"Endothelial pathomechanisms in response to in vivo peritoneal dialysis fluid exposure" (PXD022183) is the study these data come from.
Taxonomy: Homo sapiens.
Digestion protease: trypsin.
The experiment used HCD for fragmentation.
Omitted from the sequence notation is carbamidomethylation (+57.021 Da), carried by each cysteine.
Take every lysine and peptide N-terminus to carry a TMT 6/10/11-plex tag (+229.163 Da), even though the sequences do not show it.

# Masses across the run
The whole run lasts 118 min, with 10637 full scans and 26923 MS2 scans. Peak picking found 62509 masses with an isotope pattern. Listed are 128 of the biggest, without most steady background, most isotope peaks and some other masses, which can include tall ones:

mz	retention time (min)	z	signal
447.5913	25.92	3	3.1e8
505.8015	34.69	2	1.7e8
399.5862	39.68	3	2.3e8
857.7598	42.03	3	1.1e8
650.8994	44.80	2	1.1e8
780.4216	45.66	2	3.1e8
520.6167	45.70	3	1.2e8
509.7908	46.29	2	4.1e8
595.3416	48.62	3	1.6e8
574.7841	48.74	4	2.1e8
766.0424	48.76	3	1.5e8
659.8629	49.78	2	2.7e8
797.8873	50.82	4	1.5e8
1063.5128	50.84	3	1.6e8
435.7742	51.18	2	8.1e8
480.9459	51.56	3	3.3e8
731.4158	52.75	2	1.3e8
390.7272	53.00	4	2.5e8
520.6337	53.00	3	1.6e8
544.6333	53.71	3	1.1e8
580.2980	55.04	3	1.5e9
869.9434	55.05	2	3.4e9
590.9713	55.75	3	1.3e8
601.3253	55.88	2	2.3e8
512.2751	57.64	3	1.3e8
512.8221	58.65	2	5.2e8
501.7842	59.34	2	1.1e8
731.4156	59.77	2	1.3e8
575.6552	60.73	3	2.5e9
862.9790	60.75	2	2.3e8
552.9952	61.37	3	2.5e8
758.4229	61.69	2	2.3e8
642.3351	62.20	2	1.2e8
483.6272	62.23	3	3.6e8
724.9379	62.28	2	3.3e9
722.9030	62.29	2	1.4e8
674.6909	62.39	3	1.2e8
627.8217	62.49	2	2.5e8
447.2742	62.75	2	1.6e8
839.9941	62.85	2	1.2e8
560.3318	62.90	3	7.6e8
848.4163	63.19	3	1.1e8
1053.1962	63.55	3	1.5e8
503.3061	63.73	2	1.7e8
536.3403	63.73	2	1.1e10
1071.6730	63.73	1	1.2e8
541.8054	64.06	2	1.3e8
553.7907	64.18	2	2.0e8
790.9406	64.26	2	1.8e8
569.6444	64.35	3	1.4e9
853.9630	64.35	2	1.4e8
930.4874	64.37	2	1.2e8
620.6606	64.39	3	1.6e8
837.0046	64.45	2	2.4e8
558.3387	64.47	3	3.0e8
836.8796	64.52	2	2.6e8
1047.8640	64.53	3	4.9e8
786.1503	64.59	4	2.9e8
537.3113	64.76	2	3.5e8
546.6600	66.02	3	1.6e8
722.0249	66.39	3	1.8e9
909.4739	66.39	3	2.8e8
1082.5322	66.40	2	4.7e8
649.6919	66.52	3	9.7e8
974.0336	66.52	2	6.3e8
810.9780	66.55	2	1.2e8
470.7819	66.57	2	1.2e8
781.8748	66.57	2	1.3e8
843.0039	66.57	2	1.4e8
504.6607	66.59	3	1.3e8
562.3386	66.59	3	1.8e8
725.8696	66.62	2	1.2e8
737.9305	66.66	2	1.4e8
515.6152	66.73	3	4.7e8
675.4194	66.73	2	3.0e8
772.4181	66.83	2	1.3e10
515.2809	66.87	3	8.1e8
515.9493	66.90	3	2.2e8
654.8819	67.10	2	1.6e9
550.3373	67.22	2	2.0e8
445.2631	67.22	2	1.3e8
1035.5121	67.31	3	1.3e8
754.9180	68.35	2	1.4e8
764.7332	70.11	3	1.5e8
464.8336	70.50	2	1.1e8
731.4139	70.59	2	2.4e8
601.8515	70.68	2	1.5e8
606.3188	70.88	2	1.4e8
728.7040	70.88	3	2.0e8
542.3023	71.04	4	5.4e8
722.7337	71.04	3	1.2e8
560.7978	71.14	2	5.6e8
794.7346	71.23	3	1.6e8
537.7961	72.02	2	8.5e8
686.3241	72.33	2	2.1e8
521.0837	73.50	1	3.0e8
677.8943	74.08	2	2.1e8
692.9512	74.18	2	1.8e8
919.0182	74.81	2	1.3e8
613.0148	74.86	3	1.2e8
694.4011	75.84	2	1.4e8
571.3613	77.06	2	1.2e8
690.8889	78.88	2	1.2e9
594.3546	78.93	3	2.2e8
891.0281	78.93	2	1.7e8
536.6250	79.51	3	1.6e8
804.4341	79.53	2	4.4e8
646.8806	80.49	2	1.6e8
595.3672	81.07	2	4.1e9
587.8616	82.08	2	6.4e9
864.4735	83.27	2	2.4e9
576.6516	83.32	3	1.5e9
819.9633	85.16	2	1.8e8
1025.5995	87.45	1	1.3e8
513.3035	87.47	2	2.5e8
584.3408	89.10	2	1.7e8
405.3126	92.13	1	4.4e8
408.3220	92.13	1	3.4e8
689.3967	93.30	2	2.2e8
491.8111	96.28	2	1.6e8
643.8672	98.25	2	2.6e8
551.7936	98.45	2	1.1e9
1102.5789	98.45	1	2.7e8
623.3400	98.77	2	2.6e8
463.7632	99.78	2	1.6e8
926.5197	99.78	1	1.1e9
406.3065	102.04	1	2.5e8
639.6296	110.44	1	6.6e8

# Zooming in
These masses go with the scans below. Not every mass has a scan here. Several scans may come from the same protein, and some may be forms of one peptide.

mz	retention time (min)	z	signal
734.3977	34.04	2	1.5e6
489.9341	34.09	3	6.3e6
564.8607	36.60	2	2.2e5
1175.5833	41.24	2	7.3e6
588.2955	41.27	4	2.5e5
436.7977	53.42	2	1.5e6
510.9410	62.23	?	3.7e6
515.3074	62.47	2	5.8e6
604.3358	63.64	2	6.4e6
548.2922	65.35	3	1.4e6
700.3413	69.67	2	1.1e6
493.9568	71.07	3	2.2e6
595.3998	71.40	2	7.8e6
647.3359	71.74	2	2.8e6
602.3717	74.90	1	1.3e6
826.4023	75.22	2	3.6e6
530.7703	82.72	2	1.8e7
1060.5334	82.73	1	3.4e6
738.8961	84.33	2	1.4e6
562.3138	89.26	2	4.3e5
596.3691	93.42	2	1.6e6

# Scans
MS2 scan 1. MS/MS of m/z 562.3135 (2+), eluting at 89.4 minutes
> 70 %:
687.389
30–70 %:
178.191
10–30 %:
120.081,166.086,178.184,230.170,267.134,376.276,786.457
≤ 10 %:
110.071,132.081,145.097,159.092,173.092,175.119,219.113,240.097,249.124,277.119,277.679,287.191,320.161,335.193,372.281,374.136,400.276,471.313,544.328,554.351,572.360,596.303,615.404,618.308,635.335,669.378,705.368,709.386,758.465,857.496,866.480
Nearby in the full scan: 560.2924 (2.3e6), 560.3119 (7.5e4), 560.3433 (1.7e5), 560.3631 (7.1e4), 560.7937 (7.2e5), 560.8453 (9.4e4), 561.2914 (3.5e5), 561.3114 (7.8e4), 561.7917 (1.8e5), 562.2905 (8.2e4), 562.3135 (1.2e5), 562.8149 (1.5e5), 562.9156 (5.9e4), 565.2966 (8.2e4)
Shortlist:
1. GLATDVATF (prob. 0.99)
Source protein: Perilipin-4 (PLIN4, Q96Q06)
Annotated peaks:
mz,ion
120.081,imm F
145.097,internal-AT-CO
166.086,y1
173.092,internal-AT
230.170,cleaved tag
249.124,y2-H2O
267.134,y2
287.191,b1
320.161,y3-H2O
372.281,a2
400.276,b2
471.313,b3
554.351,b4-H2O
572.360,b4
669.378,b5-H2O
687.389,b5
758.465,a6
786.457,b6
857.496,b7

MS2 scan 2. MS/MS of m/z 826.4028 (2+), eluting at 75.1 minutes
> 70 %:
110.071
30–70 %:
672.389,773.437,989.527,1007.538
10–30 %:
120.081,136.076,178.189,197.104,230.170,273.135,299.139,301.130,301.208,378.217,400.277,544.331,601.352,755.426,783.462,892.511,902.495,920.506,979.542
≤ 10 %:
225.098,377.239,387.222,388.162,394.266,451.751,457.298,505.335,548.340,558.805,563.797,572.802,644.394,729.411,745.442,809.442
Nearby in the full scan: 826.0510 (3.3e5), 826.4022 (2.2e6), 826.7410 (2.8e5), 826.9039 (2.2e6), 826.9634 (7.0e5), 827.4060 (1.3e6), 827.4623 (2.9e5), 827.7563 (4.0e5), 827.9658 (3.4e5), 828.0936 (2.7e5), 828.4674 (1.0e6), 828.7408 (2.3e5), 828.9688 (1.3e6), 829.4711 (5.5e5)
Shortlist:
1. AVGSGATFSHYYY (prob. 0.99)
Source protein: Complement C4-A (C4A, P0C0L4) (or a close relative)
Annotated peaks:
mz,ion
110.071,imm H
120.081,imm F
136.076,imm Y
197.104,internal-SH-CO
225.098,internal-SH
230.170,cleaved tag
273.135,internal-HY-CO
301.130,internal-HY
301.208,b1
388.162,internal-SHY
400.277,b2
457.298,b3
544.331,b4
563.797,b10-H2O^2
572.802,b10^2
601.352,b5
644.394,a6
672.389,b6
745.442,a7
755.426,b7-H2O
773.437,b7
892.511,a8
902.495,b8-H2O
920.506,b8
979.542,a9
989.527,b9-H2O
1007.538,b9

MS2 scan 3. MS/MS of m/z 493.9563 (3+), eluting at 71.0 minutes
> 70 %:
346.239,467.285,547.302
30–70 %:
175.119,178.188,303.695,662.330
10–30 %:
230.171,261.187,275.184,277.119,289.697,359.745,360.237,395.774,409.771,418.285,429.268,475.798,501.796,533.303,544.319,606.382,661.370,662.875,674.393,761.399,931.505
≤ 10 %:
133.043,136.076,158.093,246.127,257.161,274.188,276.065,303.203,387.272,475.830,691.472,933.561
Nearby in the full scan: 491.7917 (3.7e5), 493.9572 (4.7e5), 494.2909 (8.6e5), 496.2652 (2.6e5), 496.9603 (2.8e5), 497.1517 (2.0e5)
Shortlist:
1. MKQSCVLR (prob. 0.65)
Source protein: Lysine-specific demethylase 2A (KDM2A, Q9Y2K7), if the peptide is right
Annotated peaks:
mz,ion
133.043,imm C(cam)
158.093,y1-NH3
175.119,y1
230.171,cleaved tag
387.272,y3
467.285,b4^2
547.302,y4
933.561,b4

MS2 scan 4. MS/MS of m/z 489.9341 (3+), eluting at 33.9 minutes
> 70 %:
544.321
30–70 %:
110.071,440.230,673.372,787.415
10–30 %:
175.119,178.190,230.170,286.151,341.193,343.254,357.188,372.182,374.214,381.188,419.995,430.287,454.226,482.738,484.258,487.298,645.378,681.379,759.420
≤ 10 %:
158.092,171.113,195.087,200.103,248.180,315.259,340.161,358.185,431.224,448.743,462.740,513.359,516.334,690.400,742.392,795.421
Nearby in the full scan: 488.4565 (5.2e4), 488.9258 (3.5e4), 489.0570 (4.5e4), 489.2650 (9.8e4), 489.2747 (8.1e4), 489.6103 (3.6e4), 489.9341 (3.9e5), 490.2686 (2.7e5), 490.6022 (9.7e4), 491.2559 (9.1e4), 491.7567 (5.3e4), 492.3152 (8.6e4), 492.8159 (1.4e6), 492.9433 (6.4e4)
Shortlist:
1. LSNENHGIAQR (prob. 0.99)
Source protein: Inter-alpha-trypsin inhibitor heavy chain H2 (ITIH2, P19823)
Annotated peaks:
mz,ion
110.071,imm H
158.092,y1-NH3
171.113,internal-GI
175.119,y1
195.087,internal-HG
200.103,internal-AQ
230.170,cleaved tag
286.151,y2-NH3
315.259,a1
341.193,y6^2
343.254,b1
357.188,y3-NH3
374.214,y3
430.287,b2
454.226,b6-NH3^2
462.740,b6^2
482.738,b7-NH3^2
484.258,precursor-NH3^3
487.298,y4
516.334,a3
645.378,a4
673.372,b4
681.379,y6
759.420,a5
787.415,b5
795.421,y7

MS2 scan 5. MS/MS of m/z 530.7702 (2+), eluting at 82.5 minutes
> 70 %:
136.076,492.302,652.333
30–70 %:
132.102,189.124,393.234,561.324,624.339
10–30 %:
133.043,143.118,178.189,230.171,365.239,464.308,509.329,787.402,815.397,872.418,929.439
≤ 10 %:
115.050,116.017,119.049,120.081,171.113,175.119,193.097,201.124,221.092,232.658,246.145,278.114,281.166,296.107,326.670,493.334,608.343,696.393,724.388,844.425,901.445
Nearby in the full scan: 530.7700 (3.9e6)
Shortlist:
1. YVCYGGL (prob. 0.99)
Source protein: Succinate-semialdehyde dehydrogenase, mitochondrial (ALDH5A1, P51649)
Annotated peaks:
mz,ion
115.050,internal-GG
132.102,y1
133.043,imm C(cam)
136.076,imm Y
171.113,y2-H2O
189.124,y2
193.097,internal-YG-CO
221.092,internal-YG
230.171,cleaved tag
246.145,y3
278.114,internal-YGG
365.239,a1
393.234,b1
464.308,a2
492.302,b2
624.339,a3
652.333,b3
787.402,a4
815.397,b4
844.425,a5
872.418,b5
901.445,a6
929.439,b6

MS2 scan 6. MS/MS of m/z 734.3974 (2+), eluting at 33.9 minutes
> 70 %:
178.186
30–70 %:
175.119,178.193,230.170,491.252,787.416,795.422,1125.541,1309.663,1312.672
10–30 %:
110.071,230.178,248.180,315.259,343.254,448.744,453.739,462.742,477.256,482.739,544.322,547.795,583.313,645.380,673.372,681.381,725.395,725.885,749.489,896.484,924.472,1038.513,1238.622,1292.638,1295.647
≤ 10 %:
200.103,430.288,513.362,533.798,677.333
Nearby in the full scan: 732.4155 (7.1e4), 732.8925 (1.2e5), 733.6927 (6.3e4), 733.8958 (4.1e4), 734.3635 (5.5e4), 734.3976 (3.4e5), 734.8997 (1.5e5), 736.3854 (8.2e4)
The same neutral mass as scan 4, in a different charge state and at about the same time. The peaks in common include that scan's b1, b2, b4, b5, b6^2, y1, y6 and y7.
Shortlist:
1. LSNENHGIAQR (prob. 0.99)
Source protein: Inter-alpha-trypsin inhibitor heavy chain H2 (ITIH2, P19823)
Annotated peaks:
mz,ion
110.071,imm H
175.119,y1
200.103,internal-AQ
230.170,cleaved tag
315.259,a1
343.254,b1
430.288,b2
453.739,b6-H2O^2
462.742,b6^2
482.739,b7-NH3^2
491.252,b7^2
547.795,b8^2
583.313,b9^2
645.380,a4
673.372,b4
681.381,y6
725.395,precursor-H2O^2
725.885,precursor-NH3^2
787.416,b5
795.422,y7
896.484,a6
924.472,b6
1038.513,y9
1125.541,y10

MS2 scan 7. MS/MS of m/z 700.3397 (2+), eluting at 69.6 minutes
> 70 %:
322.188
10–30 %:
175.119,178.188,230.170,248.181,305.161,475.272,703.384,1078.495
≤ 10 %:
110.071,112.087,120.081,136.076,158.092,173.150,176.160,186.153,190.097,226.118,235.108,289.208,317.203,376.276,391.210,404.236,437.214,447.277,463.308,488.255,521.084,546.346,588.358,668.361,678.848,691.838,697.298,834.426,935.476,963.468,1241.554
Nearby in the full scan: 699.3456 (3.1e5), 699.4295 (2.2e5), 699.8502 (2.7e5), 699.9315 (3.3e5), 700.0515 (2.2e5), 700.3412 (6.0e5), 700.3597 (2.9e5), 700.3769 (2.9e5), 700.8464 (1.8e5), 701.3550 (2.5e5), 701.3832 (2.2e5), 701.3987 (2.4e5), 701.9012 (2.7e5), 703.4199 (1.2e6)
Shortlist:
1. SSALDMEN[+0.9840]FR (prob. 0.99)
Source protein: Inter-alpha-trypsin inhibitor heavy chain H2 (ITIH2, P19823)
Annotated peaks:
mz,ion
112.087,imm R-NH3
120.081,imm F
158.092,y1-NH3
175.119,y1
230.170,cleaved tag
289.208,a1
305.161,y2-NH3
317.203,b1
322.188,y2
404.236,b2
437.214,y3
447.277,a3
475.272,b3
588.358,b4
697.298,y5
703.384,b5
834.426,b6
935.476,a7
963.468,b7
1078.495,b8

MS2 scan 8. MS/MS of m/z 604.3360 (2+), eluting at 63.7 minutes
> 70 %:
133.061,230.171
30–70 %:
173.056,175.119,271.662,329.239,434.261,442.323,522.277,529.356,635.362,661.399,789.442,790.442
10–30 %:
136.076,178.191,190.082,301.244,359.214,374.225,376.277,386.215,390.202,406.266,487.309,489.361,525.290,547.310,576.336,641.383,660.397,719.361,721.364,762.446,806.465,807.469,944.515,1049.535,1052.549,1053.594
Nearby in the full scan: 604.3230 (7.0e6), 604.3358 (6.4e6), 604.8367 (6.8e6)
Shortlist:
1. GSLPGFSSAR (prob. 0.70)
Source protein: Perilipin-4 (PLIN4, Q96Q06), if the peptide is right
Annotated peaks:
mz,ion
175.119,y1
230.171,cleaved tag
374.225,b2
487.309,b3
641.383,b5
721.364,y7

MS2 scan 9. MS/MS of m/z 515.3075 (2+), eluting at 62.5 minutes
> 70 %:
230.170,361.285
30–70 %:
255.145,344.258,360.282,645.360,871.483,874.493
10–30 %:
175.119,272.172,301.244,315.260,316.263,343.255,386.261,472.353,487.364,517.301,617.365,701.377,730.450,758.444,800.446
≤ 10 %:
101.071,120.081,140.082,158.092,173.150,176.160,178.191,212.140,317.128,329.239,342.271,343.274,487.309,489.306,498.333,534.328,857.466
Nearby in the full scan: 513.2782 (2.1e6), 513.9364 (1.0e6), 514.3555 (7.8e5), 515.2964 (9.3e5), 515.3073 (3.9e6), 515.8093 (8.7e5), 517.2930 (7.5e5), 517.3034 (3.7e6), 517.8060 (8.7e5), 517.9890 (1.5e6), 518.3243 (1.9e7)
Shortlist:
1. VGMQIPR (prob. 0.99)
Source protein: NADH-ubiquinone oxidoreductase 75 kDa subunit, mitochondrial (NDUFS1, P28331)
Annotated peaks:
mz,ion
101.071,imm Q
158.092,y1-NH3
175.119,y1
230.170,cleaved tag
255.145,y2-NH3
272.172,y2
301.244,a1
317.128,internal-GMQ
329.239,b1
386.261,b2
489.306,a3
517.301,b3
617.365,a4
645.360,b4
701.377,y6
730.450,a5
758.444,b5

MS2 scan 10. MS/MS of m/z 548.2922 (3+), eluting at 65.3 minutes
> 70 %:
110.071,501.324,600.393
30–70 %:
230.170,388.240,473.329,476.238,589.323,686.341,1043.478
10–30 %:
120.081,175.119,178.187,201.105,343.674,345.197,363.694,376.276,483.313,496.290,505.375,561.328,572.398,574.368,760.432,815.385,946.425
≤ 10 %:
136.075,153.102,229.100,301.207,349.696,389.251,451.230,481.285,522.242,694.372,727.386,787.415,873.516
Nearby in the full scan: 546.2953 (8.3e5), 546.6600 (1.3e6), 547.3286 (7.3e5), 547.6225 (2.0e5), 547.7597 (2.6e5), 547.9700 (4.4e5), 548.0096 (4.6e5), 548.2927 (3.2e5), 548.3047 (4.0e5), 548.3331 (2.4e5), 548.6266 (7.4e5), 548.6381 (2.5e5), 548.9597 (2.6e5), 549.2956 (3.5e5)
Shortlist:
1. ASLVPMEHCITR (prob. 0.99)
Source protein: SPARC-like protein 1 (SPARCL1, Q14515)
Annotated peaks:
mz,ion
110.071,imm H
175.119,y1
201.105,internal-PM-CO
229.100,internal-PM
230.170,cleaved tag
301.207,b1
343.674,y5^2
388.240,b2
389.251,y3
473.329,a3
483.313,b3-H2O
501.324,b3
522.242,y8^2
572.398,a4
600.393,b4
686.341,y5
815.385,y6
946.425,y7
1043.478,y8

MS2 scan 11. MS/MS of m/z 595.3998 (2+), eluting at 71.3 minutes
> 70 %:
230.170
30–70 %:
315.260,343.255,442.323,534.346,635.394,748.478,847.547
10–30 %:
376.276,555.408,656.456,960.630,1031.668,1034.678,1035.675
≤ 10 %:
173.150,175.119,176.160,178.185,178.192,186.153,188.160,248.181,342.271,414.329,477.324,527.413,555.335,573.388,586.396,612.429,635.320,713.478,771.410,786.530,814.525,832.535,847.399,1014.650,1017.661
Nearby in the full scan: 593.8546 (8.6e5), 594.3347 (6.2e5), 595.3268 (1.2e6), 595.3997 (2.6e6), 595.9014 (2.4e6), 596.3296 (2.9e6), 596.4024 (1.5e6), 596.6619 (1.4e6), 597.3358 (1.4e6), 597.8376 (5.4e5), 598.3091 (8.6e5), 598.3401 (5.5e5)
Shortlist:
1. IVLTGTK (prob. 0.99)
Source protein: Perilipin-4 (PLIN4, Q96Q06)
Annotated peaks:
mz,ion
230.170,cleaved tag
315.260,a1
343.255,b1
376.276,y1
414.329,a2
442.323,b2
477.324,y2
527.413,a3
534.346,y3
555.408,b3
586.396,precursor-H2O^2
635.394,y4
656.456,b4
713.478,b5
748.478,y5
786.530,a6
814.525,b6
847.547,y6

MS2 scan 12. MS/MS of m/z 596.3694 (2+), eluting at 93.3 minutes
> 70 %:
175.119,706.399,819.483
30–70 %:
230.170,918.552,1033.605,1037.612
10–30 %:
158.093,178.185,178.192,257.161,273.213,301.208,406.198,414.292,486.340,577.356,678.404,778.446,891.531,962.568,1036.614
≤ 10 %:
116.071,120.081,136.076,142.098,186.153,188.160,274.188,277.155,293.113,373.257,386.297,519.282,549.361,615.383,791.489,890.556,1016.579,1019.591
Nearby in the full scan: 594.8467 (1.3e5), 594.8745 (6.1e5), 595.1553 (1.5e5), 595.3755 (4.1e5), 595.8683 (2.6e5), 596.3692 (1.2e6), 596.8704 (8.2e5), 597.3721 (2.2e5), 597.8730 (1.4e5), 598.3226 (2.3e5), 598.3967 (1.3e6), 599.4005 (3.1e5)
Shortlist:
1. YAELIVVR (prob. 0.55)
2. YALEIVVR (prob. 0.20)
3. AYELIVVR (prob. 0.15)
The peaks leave doubt about the order of one residue pair.
Source protein: Protocadherin-18 (PCDH18, Q9HCL0), if the peptide is right
Annotated peaks, taking the likeliest candidate:
mz,ion
136.076,imm Y
158.093,y1-NH3
175.119,y1
230.170,cleaved tag
257.161,y2-NH3
274.188,y2
373.257,y3
486.340,y4
678.404,a4
706.399,b4
791.489,a5
819.483,b5
890.556,a6
918.552,b6

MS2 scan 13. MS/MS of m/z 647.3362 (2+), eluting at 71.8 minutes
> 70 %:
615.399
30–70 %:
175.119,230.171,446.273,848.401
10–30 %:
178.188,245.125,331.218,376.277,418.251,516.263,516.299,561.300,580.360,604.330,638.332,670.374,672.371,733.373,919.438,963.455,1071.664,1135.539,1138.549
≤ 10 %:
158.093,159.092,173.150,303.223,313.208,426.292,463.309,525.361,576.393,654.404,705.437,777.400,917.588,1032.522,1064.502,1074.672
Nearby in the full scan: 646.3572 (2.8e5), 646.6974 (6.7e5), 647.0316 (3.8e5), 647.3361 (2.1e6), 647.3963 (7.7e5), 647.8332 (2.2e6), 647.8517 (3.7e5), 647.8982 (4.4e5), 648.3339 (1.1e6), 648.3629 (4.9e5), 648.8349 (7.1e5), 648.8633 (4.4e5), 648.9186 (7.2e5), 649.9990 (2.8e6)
Shortlist:
1. TSWEDALSR (prob. 0.99)
Source protein: NADH-ubiquinone oxidoreductase 75 kDa subunit, mitochondrial (NDUFS1, P28331)
Annotated peaks:
mz,ion
158.093,y1-NH3
159.092,imm W
175.119,y1
230.171,cleaved tag
245.125,y2-NH3
303.223,a1
331.218,b1
418.251,b2
446.273,y4
561.300,y5
604.330,b3
638.332,precursor-H2O^2
733.373,b4
848.401,b5
919.438,b6
963.455,y8
1032.522,b7

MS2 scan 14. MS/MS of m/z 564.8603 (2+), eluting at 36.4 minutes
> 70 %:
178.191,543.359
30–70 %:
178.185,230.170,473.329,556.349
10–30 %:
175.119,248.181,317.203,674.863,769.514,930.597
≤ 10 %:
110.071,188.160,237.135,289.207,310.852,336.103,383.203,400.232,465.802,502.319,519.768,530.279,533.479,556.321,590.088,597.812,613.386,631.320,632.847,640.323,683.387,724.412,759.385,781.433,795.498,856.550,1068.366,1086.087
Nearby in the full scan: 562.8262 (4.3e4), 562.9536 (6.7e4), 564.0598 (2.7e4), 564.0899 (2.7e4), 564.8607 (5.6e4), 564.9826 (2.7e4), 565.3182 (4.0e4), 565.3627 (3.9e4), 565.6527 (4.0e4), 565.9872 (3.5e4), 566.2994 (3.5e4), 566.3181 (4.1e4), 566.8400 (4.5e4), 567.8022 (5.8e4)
Shortlist: unidentified

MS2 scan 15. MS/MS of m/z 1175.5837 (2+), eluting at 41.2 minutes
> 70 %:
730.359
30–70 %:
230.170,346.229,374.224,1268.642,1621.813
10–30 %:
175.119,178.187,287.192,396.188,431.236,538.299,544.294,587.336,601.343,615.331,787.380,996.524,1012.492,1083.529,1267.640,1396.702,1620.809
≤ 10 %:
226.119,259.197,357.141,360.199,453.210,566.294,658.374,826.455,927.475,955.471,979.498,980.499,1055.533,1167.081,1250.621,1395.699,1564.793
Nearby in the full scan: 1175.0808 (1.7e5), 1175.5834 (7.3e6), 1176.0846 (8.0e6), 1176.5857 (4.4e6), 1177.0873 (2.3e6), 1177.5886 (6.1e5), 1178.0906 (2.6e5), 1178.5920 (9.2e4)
Shortlist:
1. GGEAEGGRPGDSTLEERTFR (prob. 0.90)
Source protein: Dendrin (DDN, O94850)
Annotated peaks:
mz,ion
175.119,y1
230.170,cleaved tag
259.197,a1
287.192,b1
357.141,internal-PGDS
544.294,b4
730.359,b6
787.380,b7
955.471,b17-H2O^2
1167.081,precursor-NH3^2
1620.809,y14

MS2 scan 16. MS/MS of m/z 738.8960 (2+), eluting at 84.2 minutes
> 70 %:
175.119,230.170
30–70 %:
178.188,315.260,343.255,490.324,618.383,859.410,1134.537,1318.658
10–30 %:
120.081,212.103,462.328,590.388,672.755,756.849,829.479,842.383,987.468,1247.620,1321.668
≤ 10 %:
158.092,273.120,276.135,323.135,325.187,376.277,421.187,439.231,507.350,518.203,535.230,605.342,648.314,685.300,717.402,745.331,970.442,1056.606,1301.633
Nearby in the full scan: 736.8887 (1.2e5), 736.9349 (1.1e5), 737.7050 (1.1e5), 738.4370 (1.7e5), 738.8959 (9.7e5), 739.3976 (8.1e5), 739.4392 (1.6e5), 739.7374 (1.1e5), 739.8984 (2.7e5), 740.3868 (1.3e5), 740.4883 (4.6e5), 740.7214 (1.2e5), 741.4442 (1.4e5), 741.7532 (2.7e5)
Shortlist:
1. LFQPNLNMDR (prob. 0.99)
Source protein: Branched-chain-amino-acid aminotransferase, cytosolic (BCAT1, P54687)
Annotated peaks:
mz,ion
120.081,imm F
158.092,y1-NH3
175.119,y1
212.103,internal-PN
230.170,cleaved tag
273.120,y2-NH3
276.135,internal-FQ
315.260,a1
325.187,internal-PNL
343.255,b1
421.187,y3
439.231,internal-PNLN
462.328,a2
490.324,b2
518.203,y4-NH3
535.230,y4
590.388,a3
618.383,b3
648.314,y5
685.300,internal-PNLNMD
745.331,y6-NH3
829.479,b5
842.383,y7-NH3
859.410,y7
970.442,y8-NH3
987.468,y8
1056.606,b7
1134.537,y9

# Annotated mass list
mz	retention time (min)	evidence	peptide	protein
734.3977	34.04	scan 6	LSNENHGIAQR	ITIH2
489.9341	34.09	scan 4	LSNENHGIAQR	ITIH2
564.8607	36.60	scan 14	no label	-
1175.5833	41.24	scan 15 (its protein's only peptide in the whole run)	GGEAEGGRPGDSTLEERTFR	DDN (rests on one peptide)
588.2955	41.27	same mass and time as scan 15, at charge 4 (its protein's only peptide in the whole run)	GGEAEGGRPGDSTLEERTFR	DDN (rests on one peptide)
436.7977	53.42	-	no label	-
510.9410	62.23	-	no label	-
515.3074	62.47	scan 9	VGMQIPR	NDUFS1
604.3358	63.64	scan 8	GSLPGFSSAR (uncertain)	PLIN4, if the peptide is right
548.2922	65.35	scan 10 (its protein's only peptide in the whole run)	ASLVPMEHCITR	SPARCL1 (rests on one peptide)
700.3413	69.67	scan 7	SSALDMEN[+0.9840]FR	ITIH2
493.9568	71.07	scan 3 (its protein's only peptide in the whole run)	MKQSCVLR (uncertain)	KDM2A, if the peptide is right (rests on one peptide)
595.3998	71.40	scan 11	IVLTGTK	PLIN4
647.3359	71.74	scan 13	TSWEDALSR	NDUFS1
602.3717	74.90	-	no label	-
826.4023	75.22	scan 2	AVGSGATFSHYYY	C4A (or a close relative)
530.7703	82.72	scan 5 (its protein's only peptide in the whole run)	YVCYGGL	ALDH5A1 (rests on one peptide)
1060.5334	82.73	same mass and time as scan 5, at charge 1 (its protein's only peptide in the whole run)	YVCYGGL	ALDH5A1 (rests on one peptide)
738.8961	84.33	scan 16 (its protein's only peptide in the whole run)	LFQPNLNMDR	BCAT1 (rests on one peptide)
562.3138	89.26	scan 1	GLATDVATF	PLIN4
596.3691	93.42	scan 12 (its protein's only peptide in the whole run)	YAELIVVR (uncertain)	PCDH18, if the peptide is right (rests on one peptide)

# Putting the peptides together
- Scans 1 and 11: 2 peptides of Perilipin-4 (PLIN4, Q96Q06). These scans cover residues 460-466 and 1115-1123 of its 1371 residues. Scan 8 may belong here too.
- Scans 4, 6 and 7: 2 peptides of Inter-alpha-trypsin inhibitor heavy chain H2 (ITIH2, P19823). These scans cover residues 157-166 and 465-475 of its 946 residues.
- Scans 9 and 13: 2 peptides of NADH-ubiquinone oxidoreductase 75 kDa subunit, mitochondrial (NDUFS1, P28331). These scans cover residues 56-62 and 317-325 of its 727 residues.